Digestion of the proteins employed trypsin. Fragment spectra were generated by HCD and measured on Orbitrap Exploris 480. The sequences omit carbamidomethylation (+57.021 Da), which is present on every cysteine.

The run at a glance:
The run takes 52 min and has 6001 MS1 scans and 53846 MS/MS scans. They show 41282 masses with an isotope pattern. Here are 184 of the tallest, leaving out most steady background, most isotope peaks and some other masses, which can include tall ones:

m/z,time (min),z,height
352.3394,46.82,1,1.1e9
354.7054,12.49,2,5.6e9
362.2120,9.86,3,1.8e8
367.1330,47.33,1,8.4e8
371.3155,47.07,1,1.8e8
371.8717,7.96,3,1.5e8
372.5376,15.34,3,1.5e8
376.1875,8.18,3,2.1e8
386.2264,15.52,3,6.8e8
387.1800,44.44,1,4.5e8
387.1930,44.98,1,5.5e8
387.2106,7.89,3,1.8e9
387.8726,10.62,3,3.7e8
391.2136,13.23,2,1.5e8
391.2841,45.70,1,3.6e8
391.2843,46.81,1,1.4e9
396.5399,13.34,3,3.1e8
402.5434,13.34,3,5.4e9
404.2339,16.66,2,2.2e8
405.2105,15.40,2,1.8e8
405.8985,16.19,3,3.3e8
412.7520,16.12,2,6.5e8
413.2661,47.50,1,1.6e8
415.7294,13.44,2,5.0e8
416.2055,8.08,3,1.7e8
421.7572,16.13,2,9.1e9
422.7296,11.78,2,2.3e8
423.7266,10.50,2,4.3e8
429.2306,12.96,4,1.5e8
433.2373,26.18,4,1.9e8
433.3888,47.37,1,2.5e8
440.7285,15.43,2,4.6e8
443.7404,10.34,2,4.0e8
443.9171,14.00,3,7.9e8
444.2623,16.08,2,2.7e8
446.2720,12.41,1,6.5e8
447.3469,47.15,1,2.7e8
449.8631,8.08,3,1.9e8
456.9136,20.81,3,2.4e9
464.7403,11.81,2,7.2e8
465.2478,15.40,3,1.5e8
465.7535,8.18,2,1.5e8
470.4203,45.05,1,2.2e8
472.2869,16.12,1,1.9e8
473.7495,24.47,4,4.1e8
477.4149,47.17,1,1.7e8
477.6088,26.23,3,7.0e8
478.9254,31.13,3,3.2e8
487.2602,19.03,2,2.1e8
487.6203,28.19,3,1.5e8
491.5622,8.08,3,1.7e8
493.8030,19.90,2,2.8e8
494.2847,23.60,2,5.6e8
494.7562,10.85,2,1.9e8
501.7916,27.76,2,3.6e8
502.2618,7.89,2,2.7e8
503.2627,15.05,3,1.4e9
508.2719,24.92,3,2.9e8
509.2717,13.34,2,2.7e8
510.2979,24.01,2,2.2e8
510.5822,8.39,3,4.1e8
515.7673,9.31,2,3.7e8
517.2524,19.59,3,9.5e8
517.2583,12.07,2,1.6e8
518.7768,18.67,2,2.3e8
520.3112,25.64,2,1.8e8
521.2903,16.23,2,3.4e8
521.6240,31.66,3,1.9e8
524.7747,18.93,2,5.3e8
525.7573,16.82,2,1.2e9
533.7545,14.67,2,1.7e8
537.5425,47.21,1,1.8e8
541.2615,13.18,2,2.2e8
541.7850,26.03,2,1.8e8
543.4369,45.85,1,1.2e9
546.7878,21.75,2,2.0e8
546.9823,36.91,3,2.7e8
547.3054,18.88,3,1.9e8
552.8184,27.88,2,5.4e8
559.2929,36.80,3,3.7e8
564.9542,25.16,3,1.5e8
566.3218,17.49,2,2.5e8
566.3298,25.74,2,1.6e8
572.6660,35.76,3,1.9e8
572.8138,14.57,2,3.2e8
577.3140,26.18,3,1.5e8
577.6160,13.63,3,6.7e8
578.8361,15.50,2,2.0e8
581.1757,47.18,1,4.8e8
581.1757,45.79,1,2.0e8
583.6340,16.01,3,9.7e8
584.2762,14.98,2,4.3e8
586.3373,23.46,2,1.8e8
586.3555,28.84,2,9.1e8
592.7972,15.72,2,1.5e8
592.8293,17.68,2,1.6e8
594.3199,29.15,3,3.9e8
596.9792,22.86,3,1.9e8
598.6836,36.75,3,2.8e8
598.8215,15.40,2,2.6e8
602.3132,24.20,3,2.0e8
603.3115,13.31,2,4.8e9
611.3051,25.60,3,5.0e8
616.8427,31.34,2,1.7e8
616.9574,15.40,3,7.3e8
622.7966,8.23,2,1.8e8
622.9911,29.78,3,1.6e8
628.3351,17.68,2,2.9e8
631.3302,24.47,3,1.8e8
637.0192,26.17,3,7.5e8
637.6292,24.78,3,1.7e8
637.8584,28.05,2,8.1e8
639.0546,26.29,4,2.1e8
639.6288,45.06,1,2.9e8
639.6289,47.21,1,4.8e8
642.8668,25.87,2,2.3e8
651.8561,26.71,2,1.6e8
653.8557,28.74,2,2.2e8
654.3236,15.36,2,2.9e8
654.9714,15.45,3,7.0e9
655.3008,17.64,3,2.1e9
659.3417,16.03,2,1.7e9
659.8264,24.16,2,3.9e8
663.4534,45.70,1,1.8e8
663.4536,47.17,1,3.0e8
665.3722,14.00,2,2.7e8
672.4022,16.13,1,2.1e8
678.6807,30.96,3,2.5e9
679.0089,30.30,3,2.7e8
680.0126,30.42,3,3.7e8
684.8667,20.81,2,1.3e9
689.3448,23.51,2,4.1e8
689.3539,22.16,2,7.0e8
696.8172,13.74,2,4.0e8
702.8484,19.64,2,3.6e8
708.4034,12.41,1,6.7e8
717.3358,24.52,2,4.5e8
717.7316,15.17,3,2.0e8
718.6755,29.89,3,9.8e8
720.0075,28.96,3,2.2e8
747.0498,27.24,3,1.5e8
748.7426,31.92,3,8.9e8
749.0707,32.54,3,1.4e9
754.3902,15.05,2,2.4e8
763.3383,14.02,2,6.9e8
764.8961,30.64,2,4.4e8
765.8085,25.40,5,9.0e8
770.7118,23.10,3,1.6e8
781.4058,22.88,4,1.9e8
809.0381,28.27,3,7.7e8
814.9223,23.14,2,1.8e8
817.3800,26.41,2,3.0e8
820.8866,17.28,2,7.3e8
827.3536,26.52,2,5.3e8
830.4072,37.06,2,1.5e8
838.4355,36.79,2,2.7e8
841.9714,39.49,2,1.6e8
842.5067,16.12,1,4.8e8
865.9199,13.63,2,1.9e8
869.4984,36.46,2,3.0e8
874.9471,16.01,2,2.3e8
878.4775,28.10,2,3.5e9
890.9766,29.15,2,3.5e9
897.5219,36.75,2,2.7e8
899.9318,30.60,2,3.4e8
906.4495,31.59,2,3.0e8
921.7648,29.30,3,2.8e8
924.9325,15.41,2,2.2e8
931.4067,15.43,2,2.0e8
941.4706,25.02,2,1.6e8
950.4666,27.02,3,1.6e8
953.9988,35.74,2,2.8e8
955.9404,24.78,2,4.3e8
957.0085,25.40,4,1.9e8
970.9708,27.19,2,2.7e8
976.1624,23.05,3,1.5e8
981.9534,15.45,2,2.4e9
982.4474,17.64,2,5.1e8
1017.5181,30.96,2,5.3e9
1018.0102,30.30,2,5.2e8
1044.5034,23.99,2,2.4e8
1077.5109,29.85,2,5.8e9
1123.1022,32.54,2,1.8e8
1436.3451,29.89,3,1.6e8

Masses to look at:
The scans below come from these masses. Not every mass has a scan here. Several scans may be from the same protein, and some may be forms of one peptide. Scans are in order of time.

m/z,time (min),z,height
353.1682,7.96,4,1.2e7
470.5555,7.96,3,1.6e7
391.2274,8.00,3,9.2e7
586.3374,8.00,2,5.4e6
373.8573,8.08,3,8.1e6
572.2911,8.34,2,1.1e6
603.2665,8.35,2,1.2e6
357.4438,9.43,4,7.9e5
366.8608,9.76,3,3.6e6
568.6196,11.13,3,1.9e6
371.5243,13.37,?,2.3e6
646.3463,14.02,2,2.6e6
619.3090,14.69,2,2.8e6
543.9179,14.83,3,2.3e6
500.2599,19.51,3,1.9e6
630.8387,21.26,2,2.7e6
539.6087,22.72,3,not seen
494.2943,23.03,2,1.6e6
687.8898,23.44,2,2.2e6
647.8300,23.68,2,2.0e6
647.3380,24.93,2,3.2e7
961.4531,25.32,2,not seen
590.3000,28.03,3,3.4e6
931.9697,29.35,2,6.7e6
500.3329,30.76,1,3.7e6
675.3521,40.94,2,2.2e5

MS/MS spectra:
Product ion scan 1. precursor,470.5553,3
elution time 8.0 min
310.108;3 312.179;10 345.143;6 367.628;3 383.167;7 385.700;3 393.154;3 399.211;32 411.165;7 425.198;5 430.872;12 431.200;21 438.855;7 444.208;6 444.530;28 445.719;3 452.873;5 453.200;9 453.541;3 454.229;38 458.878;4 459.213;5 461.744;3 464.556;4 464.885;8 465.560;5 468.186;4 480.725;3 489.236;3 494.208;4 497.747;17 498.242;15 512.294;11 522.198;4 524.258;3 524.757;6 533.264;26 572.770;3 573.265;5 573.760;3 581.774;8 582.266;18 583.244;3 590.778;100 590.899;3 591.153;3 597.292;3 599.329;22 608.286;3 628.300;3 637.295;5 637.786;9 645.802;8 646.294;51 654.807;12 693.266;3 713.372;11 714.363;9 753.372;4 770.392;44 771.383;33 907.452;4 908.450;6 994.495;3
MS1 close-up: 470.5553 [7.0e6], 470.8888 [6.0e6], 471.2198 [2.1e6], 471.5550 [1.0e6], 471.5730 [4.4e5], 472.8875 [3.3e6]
Proposed peptide: TQDASHGNSLSHR [0.99]
Fragment ions: 312.179 = y2, 345.143 = b3, 385.700 = y7++, 399.211 = y3, 411.165 = int(DASH), 445.719 = y8-NH3++, 454.229 = y8++, 464.556 = precursor-H2O+++, 464.885 = precursor-NH3+++, 489.236 = y9-NH3++, 497.747 = y9++, 512.294 = y4, 524.258 = y10-H2O++, 533.264 = y10++, 581.774 = y11-H2O++, 582.266 = y11-NH3++, 590.778 = y11++, 599.329 = y5, 645.802 = y12-H2O++, 646.294 = y12-NH3++, 654.807 = y12++, 713.372 = y6, 753.372 = y7-NH3, 770.392 = y7, 907.452 = y8

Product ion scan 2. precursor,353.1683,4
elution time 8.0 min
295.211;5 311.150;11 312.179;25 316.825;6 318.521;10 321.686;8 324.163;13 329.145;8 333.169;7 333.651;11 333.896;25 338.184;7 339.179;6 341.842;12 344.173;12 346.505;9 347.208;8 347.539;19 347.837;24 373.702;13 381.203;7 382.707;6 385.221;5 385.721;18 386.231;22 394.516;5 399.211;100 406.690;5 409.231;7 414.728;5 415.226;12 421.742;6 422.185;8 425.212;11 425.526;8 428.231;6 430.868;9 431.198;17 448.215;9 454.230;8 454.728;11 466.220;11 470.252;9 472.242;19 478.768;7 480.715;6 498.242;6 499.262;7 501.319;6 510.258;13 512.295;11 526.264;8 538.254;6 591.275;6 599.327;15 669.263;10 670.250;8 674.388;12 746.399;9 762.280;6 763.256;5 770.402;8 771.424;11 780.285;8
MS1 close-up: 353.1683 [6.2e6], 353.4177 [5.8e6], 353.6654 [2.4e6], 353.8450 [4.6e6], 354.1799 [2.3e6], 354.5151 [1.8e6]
The same neutral mass as scan 1, at another charge and at about the same time. Shared peaks include scan 1's y2, y3, y4, y5 and y8++.
Proposed peptide: TQDASHGNSLSHR [0.99]
Fragment ions: 312.179 = y2, 338.184 = int(LSH), 381.203 = y3-H2O, 399.211 = y3, 425.212 = int(SLSH), 454.230 = y8++, 512.295 = y4, 599.327 = y5

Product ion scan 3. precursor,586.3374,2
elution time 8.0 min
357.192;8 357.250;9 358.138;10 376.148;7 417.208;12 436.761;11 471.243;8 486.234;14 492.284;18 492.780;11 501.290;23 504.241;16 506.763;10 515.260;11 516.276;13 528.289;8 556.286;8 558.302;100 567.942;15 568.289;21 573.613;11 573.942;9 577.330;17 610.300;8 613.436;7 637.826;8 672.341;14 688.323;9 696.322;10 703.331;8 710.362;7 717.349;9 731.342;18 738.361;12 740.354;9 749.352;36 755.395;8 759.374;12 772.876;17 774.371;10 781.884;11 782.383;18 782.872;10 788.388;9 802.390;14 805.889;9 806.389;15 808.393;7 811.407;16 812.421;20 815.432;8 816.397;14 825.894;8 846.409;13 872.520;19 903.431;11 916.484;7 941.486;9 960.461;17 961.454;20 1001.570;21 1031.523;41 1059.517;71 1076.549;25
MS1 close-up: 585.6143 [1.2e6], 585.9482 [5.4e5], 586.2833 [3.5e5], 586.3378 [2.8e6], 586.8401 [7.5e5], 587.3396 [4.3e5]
Proposed peptide: AVESGDKKPIK [0.90]
Fragment ions: 357.250 = y3, 436.761 = y8++, 492.284 = y9-H2O++, 492.780 = y9-NH3++, 501.290 = y9++, 577.330 = precursor-H2O++, 613.436 = y5, 815.432 = b8, 872.520 = y8, 1001.570 = y9

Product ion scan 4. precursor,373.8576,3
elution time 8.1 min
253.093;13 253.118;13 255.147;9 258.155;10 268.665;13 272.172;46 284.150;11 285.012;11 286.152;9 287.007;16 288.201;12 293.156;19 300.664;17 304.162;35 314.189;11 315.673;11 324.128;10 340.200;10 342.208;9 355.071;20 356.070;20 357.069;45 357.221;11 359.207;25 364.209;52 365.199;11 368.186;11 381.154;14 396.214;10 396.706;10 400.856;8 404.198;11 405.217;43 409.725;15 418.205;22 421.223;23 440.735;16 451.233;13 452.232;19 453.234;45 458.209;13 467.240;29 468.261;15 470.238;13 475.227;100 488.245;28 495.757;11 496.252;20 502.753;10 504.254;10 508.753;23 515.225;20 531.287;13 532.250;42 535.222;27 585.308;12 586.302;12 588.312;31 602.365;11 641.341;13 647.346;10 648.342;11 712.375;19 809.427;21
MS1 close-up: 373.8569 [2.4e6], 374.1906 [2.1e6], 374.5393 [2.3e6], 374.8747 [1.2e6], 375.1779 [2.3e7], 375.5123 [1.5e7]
Proposed peptide: KM(+15.99)AGQLGNER [0.99]
Fragment ions: 286.152 = y2-H2O, 304.162 = y2, 340.200 = b4-CH4SO, 368.186 = precursor-NH3+++, 404.198 = b4, 418.205 = y3, 475.227 = y4, 515.225 = b5-NH3, 588.312 = y5

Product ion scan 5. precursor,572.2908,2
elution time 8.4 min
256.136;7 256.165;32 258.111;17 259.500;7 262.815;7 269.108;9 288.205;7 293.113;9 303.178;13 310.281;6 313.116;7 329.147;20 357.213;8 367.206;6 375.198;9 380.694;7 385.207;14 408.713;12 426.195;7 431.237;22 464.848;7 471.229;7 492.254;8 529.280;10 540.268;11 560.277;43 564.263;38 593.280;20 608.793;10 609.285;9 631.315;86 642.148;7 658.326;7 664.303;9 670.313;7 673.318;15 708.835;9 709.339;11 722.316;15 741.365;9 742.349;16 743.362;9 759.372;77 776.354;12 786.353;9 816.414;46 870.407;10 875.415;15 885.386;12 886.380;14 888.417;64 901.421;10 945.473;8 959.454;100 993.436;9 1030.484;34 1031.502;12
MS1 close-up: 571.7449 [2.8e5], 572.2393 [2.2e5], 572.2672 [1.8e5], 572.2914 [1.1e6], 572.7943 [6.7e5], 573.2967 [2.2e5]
Proposed peptide: LAAEQAEQQR [0.99]
Fragment ions: 256.165 = b3, 258.111 = int(EQ), 303.178 = y2, 329.147 = int(AEQ), 357.213 = a4, 385.207 = b4, 431.237 = y3, 471.229 = y8-H2O++, 560.277 = y4, 631.315 = y5, 741.365 = y6-H2O, 742.349 = y6-NH3, 759.372 = y6, 870.407 = y7-H2O, 888.417 = y7, 959.454 = y8, 1030.484 = y9

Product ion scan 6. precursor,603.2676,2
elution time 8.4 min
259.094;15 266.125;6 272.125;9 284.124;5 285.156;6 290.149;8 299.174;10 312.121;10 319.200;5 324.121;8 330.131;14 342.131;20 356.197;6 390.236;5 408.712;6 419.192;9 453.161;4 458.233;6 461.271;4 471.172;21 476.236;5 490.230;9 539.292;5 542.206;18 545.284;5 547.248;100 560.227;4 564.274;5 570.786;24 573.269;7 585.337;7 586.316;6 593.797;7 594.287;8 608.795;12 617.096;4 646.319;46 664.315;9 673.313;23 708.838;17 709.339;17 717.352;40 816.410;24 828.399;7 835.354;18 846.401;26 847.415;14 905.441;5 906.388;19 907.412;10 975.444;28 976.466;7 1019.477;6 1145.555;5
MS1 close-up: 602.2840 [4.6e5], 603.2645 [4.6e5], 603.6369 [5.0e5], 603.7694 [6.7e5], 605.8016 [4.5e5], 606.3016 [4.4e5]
Proposed peptide: ETEEAVGAEDR [0.99]
Fragment ions: 259.094 = int(EE), 290.149 = y2, 299.174 = int(AVGA), 312.121 = int(EEA-H2O), 330.131 = int(EEA), 342.131 = b3-H2O, 419.192 = y3, 471.172 = b4-H2O, 490.230 = y4, 542.206 = b5-H2O, 547.248 = y5, 560.227 = b5, 646.319 = y6, 717.352 = y7, 828.399 = y8-H2O, 846.401 = y8, 975.444 = y9

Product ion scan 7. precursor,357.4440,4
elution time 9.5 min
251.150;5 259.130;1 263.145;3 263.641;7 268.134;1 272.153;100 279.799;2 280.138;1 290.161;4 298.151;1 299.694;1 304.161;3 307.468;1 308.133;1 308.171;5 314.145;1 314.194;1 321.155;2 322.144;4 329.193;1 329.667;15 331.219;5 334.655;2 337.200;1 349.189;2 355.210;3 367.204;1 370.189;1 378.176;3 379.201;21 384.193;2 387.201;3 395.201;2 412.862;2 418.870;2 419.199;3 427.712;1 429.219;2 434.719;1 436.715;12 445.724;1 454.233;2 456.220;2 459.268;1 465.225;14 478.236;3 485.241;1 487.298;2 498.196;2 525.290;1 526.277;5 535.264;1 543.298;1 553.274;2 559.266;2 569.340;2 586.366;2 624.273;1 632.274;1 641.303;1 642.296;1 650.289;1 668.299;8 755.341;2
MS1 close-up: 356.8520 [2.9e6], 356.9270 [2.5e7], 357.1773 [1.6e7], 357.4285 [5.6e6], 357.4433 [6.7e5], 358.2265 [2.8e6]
Proposed peptide: no reliable match
Seems to contain ions of: GLHSTGDVDPDRR, 4+, precursor 356.93. Ions: 308.171 = b3, 331.219 = y2, 395.201 = b4, 543.298 = y4, 553.274 = b6, 668.299 = b7

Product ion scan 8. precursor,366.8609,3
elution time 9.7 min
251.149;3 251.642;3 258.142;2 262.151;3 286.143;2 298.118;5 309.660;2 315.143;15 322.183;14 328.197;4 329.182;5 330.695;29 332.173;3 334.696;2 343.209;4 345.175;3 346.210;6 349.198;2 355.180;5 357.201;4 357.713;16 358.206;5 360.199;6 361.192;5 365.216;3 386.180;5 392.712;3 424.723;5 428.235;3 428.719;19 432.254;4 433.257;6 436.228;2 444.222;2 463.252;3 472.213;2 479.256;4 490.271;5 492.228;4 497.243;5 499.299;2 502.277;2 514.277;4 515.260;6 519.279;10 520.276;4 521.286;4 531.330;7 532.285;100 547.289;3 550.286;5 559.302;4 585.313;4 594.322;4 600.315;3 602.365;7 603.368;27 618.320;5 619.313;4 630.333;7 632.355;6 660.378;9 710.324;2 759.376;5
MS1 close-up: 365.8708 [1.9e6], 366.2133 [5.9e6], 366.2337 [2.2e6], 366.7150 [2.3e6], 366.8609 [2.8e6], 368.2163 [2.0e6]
Proposed peptide: NKPEAGHFAK [0.85]
Fragment ions: 251.642 = y4++, 322.183 = b3-H2O, 365.216 = y3, 428.719 = y8++, 502.277 = y4, 559.302 = y5, 630.333 = y6, 759.376 = y7

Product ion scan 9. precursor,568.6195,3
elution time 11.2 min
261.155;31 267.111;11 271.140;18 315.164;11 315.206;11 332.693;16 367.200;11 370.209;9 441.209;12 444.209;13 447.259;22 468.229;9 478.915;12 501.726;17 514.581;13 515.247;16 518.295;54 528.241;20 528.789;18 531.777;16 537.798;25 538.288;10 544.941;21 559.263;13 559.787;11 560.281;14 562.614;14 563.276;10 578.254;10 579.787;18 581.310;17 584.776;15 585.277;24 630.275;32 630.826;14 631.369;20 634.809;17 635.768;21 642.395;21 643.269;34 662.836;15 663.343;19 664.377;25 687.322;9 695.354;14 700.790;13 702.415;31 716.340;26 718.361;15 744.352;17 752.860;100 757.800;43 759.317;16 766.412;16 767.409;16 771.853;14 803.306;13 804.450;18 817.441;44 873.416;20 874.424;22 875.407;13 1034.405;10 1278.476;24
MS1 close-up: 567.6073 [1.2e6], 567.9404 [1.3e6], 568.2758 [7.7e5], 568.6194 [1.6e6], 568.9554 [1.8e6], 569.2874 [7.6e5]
Proposed peptide: AKDEADEKDAIASVNK [0.99]
Fragment ions: 261.155 = y2, 315.164 = b3, 444.209 = b4, 447.259 = y4, 501.726 = b9++, 515.247 = b5, 518.295 = y5, 528.241 = b10-H2O++, 528.789 = y10-H2O++, 537.798 = y10++, 544.941 = y15+++, 562.614 = precursor-H2O+++, 584.776 = b11-H2O++, 585.277 = b11-NH3++, 630.275 = b6, 630.826 = y12++, 695.354 = y13++, 702.415 = y7, 744.352 = y14-NH3++, 752.860 = y14++, 759.317 = b7, 817.441 = y8

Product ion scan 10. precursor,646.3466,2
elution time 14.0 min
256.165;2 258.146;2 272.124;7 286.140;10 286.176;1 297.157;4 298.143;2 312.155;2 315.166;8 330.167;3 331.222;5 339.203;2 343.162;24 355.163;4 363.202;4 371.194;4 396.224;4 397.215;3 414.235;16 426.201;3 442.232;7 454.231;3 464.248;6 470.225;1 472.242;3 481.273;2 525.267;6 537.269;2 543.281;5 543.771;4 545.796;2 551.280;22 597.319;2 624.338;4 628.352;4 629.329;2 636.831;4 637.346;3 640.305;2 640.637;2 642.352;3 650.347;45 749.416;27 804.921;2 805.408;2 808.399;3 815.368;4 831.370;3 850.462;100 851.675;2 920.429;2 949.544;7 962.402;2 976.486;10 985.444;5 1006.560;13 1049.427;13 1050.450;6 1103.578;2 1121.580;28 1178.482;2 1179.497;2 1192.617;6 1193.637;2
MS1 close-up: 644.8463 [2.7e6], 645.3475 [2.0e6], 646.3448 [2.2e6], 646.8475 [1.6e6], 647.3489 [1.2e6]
Proposed peptide: VADGVTVVSTSTR [0.99]
Fragment ions: 258.146 = a3, 272.124 = int(DGV), 286.140 = b3, 286.176 = int(VVS), 315.166 = a4, 343.162 = b4, 363.202 = y3, 414.235 = a5, 442.232 = b5, 464.248 = y4, 525.267 = b6-H2O, 543.281 = b6, 551.280 = y5, 624.338 = b7-H2O, 637.346 = precursor-H2O++, 642.352 = b7, 650.347 = y6, 749.416 = y7, 850.462 = y8, 949.544 = y9, 1006.560 = y10, 1103.578 = y11-H2O, 1121.580 = y11, 1192.617 = y12

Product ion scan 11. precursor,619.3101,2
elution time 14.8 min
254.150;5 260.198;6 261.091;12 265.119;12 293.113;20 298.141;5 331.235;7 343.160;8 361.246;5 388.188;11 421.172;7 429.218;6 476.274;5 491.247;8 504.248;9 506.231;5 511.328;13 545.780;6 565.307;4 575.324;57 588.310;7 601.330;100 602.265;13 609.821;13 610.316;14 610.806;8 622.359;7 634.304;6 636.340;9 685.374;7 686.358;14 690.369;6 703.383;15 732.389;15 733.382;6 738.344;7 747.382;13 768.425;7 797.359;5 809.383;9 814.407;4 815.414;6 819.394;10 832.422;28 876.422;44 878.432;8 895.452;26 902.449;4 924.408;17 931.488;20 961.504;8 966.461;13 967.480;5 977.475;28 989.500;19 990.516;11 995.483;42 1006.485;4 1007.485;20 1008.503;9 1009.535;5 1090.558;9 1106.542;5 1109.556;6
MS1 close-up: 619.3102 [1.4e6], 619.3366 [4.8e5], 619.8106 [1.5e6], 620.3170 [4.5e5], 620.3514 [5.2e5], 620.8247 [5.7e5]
Proposed peptide: EIYEQPM(+15.99)AIK [0.99]
Fragment ions: 260.198 = y2, 331.235 = y3, 388.188 = b3-H2O, 421.172 = int(YEQ), 429.218 = int(PM(+15.99)AI), 511.328 = y5-CH4SO, 545.780 = y9-H2O++, 575.324 = y5, 686.358 = y6-NH3, 703.383 = y6, 768.425 = y7-CH4SO, 814.407 = y7-H2O, 832.422 = y7, 931.488 = y8-CH4SO, 977.475 = y8-H2O, 995.483 = y8, 1090.558 = y9-H2O

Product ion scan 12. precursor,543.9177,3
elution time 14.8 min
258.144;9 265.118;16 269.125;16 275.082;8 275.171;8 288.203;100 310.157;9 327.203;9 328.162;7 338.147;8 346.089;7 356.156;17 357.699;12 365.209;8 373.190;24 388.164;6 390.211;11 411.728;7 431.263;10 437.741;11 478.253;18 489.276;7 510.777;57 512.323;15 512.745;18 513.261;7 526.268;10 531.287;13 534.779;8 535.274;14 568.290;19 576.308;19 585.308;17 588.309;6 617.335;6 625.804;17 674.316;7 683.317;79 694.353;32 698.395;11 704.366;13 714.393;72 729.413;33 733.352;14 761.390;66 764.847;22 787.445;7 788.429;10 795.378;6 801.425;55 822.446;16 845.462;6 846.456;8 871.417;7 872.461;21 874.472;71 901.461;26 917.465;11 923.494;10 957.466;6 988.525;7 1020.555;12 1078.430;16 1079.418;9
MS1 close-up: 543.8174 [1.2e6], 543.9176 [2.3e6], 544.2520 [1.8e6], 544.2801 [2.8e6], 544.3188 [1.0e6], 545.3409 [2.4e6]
Proposed peptide: TYDDDPTKYQDLR [0.99]
Fragment ions: 265.118 = b2, 288.203 = y2, 327.203 = int(PTK), 346.089 = int(DDD), 411.728 = y6++, 510.777 = y8++, 531.287 = y4, 568.290 = y9++, 625.804 = y10++, 674.316 = y11-H2O++, 683.317 = y11++, 694.353 = y5, 733.352 = int(PTKYQD), 764.847 = y12++, 822.446 = y6, 923.494 = y7, 1020.555 = y8
Another precursor seems to contribute: GGTASPWGVQK, 2+, precursor 544.28. Ions: 275.171 = y2, 431.263 = y4, 714.393 = y6, 801.425 = y7, 872.461 = y8

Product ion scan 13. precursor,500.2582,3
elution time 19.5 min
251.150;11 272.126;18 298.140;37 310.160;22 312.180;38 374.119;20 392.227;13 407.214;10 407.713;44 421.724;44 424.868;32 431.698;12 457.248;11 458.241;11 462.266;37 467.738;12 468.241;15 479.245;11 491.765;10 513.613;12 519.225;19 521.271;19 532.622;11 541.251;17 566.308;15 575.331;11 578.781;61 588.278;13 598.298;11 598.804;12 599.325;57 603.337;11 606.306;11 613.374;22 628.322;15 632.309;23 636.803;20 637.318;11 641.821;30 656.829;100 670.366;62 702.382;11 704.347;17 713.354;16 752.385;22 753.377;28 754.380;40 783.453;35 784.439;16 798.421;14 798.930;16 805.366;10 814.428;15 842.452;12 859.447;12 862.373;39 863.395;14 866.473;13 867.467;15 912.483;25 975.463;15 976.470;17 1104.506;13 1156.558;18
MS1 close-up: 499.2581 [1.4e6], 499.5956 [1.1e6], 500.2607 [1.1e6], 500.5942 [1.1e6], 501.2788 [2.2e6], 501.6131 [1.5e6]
Proposed peptide: LLPAEIGTYNDHR [0.90]
Fragment ions: 312.180 = y2, 431.698 = y7++, 541.251 = y4, 588.278 = y10++, 636.803 = y11++, 805.366 = y6, 862.373 = y7, 975.463 = y8, 976.470 = y8 13C, 1104.506 = y9

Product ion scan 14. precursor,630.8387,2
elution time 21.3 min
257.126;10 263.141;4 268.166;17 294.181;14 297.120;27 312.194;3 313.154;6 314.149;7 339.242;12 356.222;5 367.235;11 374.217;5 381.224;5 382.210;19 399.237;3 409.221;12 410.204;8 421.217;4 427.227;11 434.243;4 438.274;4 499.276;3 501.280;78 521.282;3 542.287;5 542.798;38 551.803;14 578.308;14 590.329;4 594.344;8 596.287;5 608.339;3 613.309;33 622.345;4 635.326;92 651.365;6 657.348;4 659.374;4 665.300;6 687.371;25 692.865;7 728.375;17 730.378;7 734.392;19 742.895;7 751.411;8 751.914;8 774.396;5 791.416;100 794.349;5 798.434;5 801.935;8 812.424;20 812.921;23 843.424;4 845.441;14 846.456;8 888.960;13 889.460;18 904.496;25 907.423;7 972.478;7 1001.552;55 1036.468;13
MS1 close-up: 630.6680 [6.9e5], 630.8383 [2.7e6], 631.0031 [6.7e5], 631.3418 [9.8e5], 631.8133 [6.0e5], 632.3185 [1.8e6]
Proposed peptide: ASTPLGVGGFGAAR [0.99]
Fragment ions: 268.166 = int(PLG), 294.181 = int(TPL-H2O), 312.194 = int(TPL), 367.235 = int(PLGV), 374.217 = y4, 501.280 = y11++, 521.282 = y5, 542.798 = y12-H2O++, 551.803 = y12++, 578.308 = y6, 608.339 = b7-H2O, 635.326 = y7, 734.392 = y8, 774.396 = y9-NH3, 791.416 = y9, 904.496 = y10, 1001.552 = y11

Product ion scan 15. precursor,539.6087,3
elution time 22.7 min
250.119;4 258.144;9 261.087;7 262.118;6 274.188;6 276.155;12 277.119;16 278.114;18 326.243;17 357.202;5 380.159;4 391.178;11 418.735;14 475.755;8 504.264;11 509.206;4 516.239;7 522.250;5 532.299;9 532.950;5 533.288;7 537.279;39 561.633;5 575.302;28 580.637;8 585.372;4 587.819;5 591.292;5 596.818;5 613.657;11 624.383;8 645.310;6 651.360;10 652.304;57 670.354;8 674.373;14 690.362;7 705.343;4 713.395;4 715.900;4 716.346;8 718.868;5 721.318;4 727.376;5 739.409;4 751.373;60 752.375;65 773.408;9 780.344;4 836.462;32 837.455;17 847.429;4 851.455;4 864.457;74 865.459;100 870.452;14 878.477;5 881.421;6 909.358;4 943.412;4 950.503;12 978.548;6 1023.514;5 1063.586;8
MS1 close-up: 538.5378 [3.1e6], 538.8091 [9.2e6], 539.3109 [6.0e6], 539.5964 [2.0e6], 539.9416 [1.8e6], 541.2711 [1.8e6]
Proposed peptide: YNFELNPDHQLVK [0.99]
Fragment ions: 250.119 = a2, 261.087 = b2-NH3, 278.114 = b2, 418.735 = y7++, 475.755 = y8++, 532.299 = y9++, 587.819 = y10-H2O++, 596.818 = y10++, 624.383 = y5, 670.354 = y11++, 718.868 = y12-NH3++, 727.376 = y12++, 739.409 = y6, 836.462 = y7, 950.503 = y8, 1063.586 = y9
Another precursor seems to contribute: VIIVDGASFR, 2+, precursor 538.81. Ions: 326.243 = b3, 537.279 = y5, 652.304 = y6, 751.373 = y7, 864.457 = y8

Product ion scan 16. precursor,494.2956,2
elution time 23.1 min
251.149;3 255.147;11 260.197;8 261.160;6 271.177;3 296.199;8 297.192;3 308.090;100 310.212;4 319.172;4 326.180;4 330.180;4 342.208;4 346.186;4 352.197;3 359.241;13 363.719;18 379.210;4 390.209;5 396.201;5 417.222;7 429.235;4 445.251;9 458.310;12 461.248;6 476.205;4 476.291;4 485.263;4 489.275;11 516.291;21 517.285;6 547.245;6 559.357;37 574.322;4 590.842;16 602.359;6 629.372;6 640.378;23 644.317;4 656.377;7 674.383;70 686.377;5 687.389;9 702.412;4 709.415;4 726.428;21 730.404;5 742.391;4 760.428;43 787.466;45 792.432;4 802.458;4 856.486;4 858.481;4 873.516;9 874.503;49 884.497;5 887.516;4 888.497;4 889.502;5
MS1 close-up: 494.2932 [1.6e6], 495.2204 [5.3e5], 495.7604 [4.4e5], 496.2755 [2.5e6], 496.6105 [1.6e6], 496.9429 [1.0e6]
Proposed peptide: ISIDTVALR [0.99]
Fragment ions: 271.177 = y2-NH3, 296.199 = b3-H2O, 359.241 = y3, 429.235 = b4, 458.310 = y4, 559.357 = y5, 656.377 = y6-H2O, 674.383 = y6, 787.466 = y7, 856.486 = y8-H2O, 874.503 = y8

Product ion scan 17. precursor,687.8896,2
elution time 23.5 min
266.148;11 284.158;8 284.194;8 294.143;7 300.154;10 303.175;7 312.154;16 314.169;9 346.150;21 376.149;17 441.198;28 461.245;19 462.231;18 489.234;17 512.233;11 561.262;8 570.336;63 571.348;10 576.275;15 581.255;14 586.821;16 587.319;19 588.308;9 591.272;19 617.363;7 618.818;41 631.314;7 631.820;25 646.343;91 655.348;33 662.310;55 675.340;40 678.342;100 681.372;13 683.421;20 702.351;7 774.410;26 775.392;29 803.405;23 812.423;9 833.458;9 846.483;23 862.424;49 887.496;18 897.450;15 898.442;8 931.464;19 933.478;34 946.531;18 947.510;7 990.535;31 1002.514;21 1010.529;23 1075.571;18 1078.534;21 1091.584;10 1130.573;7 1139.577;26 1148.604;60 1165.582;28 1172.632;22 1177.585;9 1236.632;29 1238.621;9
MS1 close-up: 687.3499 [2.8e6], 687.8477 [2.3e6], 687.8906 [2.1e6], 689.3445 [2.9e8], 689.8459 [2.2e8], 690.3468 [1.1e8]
Proposed peptide: ILGTGSYLPAQVR [0.99]
Fragment ions: 284.194 = b3, 570.336 = y5, 683.421 = y6, 846.483 = y7, 990.535 = y9, 1091.584 = y10, 1148.604 = y11
Another precursor seems to contribute: LPYDLVVDGQTR, 2+, precursor 688.36. Ions: 461.245 = y4, 489.234 = b4, 576.275 = y5, 675.340 = y6, 774.410 = y7, 887.496 = y8, 1002.514 = y9, 1165.582 = y10

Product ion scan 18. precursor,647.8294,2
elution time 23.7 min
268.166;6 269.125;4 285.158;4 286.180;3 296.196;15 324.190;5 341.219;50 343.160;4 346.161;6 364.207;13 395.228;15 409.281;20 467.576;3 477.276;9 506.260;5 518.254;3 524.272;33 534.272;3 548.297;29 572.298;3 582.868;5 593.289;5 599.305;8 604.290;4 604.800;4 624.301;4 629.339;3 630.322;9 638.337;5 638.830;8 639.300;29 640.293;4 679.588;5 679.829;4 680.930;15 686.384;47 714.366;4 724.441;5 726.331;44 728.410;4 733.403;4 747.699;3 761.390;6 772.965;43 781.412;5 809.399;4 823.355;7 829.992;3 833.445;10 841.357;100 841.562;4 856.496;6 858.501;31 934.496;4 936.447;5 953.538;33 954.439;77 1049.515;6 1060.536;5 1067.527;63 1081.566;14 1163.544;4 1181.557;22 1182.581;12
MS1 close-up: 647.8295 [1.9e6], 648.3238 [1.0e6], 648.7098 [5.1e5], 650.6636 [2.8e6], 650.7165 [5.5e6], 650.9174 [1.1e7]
Proposed peptide: INLLDSN(+0.98)EFTK [0.99]
Fragment ions: 324.190 = b3-NH3, 341.219 = b3, 395.228 = y3, 506.260 = y4-H2O, 524.272 = y4, 534.272 = y9++, 638.830 = precursor-H2O++, 639.300 = y5, 726.331 = y6, 823.355 = y7-H2O, 841.357 = y7, 954.439 = y8, 1049.515 = y9-H2O, 1067.527 = y9, 1181.557 = y10

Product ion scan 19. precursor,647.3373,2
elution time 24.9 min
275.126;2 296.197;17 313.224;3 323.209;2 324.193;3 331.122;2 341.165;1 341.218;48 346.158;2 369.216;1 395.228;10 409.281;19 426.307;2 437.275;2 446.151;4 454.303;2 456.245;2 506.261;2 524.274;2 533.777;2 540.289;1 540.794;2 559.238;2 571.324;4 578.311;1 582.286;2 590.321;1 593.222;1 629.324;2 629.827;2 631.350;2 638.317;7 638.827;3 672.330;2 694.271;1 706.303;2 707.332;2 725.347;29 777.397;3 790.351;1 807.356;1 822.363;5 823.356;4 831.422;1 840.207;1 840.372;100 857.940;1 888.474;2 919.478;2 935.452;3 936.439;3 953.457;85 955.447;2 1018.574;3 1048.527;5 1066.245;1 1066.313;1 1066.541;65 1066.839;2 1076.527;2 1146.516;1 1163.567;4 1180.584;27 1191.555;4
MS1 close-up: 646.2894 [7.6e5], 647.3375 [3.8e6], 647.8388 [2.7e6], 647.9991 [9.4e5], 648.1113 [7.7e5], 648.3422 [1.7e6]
Against scan 18, this peptide measures about 0.98 Da lighter. The peaks in common include that scan's b3, y3 and y4. Shifted by that mass: scan 18's y5 to 638.317, y6 to 725.347, y7 to 840.372, y8 to 953.457, y9 to 1066.541.
Proposed peptide: INLLDSNEFTK [0.99]
Fragment ions: 313.224 = a3, 323.209 = b3-H2O, 324.193 = b3-NH3, 331.122 = int(SNE), 341.218 = b3, 395.228 = y3, 426.307 = a4, 437.275 = b4-NH3, 446.151 = int(DSNE), 454.303 = b4, 456.245 = int(NLLD), 506.261 = y4-H2O, 524.274 = y4, 533.777 = y9++, 582.286 = y10-NH3++, 638.317 = y5, 638.827 = precursor-NH3++, 707.332 = y6-H2O, 725.347 = y6, 822.363 = y7-H2O, 840.372 = y7, 935.452 = y8-H2O, 936.439 = y8-NH3, 953.457 = y8, 1048.527 = y9-H2O, 1066.541 = y9, 1163.567 = y10-NH3, 1180.584 = y10

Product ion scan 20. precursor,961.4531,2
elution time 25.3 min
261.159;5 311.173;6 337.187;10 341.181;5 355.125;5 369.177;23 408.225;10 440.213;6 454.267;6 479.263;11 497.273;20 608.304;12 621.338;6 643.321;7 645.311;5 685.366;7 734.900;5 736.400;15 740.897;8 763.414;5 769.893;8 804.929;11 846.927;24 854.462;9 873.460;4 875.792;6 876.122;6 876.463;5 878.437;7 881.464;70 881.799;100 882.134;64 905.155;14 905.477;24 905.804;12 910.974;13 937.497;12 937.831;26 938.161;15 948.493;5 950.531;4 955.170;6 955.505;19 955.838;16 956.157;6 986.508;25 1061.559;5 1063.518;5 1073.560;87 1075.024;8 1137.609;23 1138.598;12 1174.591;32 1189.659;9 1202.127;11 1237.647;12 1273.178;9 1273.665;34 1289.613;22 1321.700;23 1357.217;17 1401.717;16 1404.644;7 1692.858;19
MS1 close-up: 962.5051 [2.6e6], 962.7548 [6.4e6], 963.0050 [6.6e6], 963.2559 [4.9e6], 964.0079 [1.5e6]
Proposed peptide: FIEQDPEGQN(+0.98)GLEAAFR [0.85]
Fragment ions: 261.159 = b2, 645.311 = y12++, 763.414 = y7, 878.437 = y8, 1063.518 = y10, 1289.613 = y12, 1404.644 = y13

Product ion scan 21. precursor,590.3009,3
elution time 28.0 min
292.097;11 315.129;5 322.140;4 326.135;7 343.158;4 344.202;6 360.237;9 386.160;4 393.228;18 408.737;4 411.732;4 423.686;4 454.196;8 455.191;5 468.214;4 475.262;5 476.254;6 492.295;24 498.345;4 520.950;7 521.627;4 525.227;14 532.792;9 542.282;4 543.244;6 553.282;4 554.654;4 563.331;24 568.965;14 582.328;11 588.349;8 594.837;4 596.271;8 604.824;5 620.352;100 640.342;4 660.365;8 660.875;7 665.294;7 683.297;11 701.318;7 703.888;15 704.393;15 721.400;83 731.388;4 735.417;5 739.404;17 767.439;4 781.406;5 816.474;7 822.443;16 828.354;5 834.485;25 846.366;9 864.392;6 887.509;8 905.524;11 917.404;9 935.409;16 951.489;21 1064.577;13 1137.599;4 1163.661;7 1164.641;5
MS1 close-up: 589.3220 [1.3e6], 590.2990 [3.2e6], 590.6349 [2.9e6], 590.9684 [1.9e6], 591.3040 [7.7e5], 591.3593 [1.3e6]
Proposed peptide: SGM(+15.99)ASGVVIESFLDKGR [0.99]
Fragment ions: 292.097 = b3, 360.237 = y3, 411.732 = y7++, 475.262 = y4, 476.254 = y8++, 532.792 = y9++, 542.282 = y15+++, 582.328 = y10++, 588.349 = y5, 660.365 = y12++, 703.888 = y13++, 704.393 = y13++ 13C, 735.417 = y6, 739.404 = y14++, 822.443 = y7, 951.489 = y8, 1064.577 = y9, 1163.661 = y10
Another precursor seems to contribute: EVDQAASYALTGAVFAR, 3+, precursor 590.30. Ions: 393.228 = y3, 492.295 = y4, 543.244 = b5, 563.331 = y5, 620.352 = y6, 721.400 = y7, 834.485 = y8, 905.524 = y9, 935.409 = b9

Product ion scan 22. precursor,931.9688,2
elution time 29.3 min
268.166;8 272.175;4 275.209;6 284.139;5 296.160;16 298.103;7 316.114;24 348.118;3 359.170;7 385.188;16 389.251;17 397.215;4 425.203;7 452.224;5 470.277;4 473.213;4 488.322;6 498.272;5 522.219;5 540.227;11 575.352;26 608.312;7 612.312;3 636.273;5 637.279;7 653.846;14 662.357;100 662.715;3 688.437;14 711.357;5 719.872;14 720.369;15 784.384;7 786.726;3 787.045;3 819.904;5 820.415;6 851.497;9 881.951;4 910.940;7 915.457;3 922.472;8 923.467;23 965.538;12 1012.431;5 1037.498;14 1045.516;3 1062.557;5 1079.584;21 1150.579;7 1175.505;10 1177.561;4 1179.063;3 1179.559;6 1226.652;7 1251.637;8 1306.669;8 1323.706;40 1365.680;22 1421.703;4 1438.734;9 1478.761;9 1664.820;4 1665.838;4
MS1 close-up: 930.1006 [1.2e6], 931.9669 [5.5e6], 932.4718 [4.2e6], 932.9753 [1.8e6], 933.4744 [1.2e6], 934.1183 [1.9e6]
Proposed peptide: Q(-17.03)LAEDPFNNYLSVNKK [0.75]
Fragment ions: 268.166 = a3, 275.209 = y2, 296.160 = b3, 298.103 = int(AED-H2O), 316.114 = int(AED), 359.170 = int(PFN), 389.251 = y3, 425.203 = b4, 473.213 = int(PFNN), 488.322 = y4, 522.219 = b5-H2O, 540.227 = b5, 575.352 = y5, 637.279 = b6, 653.846 = y11-NH3++, 662.357 = y11++, 688.437 = y6, 711.357 = y12-NH3++, 719.872 = y12++, 720.369 = y12++ 13C, 784.384 = y13++, 819.904 = y14++, 851.497 = y7, 923.467 = precursor-NH3++, 965.538 = y8, 1012.431 = b9, 1062.557 = y9-NH3, 1079.584 = y9, 1175.505 = b10, 1226.652 = y10, 1306.669 = y11-NH3, 1323.706 = y11, 1421.703 = y12-NH3, 1438.734 = y12

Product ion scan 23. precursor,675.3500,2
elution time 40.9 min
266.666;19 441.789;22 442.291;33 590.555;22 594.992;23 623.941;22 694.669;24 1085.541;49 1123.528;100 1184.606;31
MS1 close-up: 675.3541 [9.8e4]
Proposed peptide: IIQHSGTYAGFR [0.30]
Fragment ions: 1123.528 = y10

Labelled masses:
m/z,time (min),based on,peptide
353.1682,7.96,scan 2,TQDASHGNSLSHR
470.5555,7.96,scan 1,TQDASHGNSLSHR
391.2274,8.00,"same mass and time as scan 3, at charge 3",AVESGDKKPIK
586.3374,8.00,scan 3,AVESGDKKPIK
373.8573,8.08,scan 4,KM(+15.99)AGQLGNER
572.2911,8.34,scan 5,LAAEQAEQQR
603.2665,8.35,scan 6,ETEEAVGAEDR
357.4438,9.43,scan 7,not assigned
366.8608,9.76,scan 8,NKPEAGHFAK
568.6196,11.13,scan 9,AKDEADEKDAIASVNK
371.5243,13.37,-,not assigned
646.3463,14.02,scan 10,VADGVTVVSTSTR
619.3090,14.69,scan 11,EIYEQPM(+15.99)AIK
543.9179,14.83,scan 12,TYDDDPTKYQDLR
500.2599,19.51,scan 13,LLPAEIGTYNDHR
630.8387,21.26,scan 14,ASTPLGVGGFGAAR
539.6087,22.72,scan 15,YNFELNPDHQLVK
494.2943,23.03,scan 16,ISIDTVALR
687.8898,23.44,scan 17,ILGTGSYLPAQVR
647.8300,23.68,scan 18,INLLDSN(+0.98)EFTK
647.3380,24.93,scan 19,INLLDSNEFTK
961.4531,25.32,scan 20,FIEQDPEGQN(+0.98)GLEAAFR
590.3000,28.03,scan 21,SGM(+15.99)ASGVVIESFLDKGR
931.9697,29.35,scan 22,Q(-17.03)LAEDPFNNYLSVNKK (uncertain)
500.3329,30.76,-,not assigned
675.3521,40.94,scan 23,IIQHSGTYAGFR (only a guess)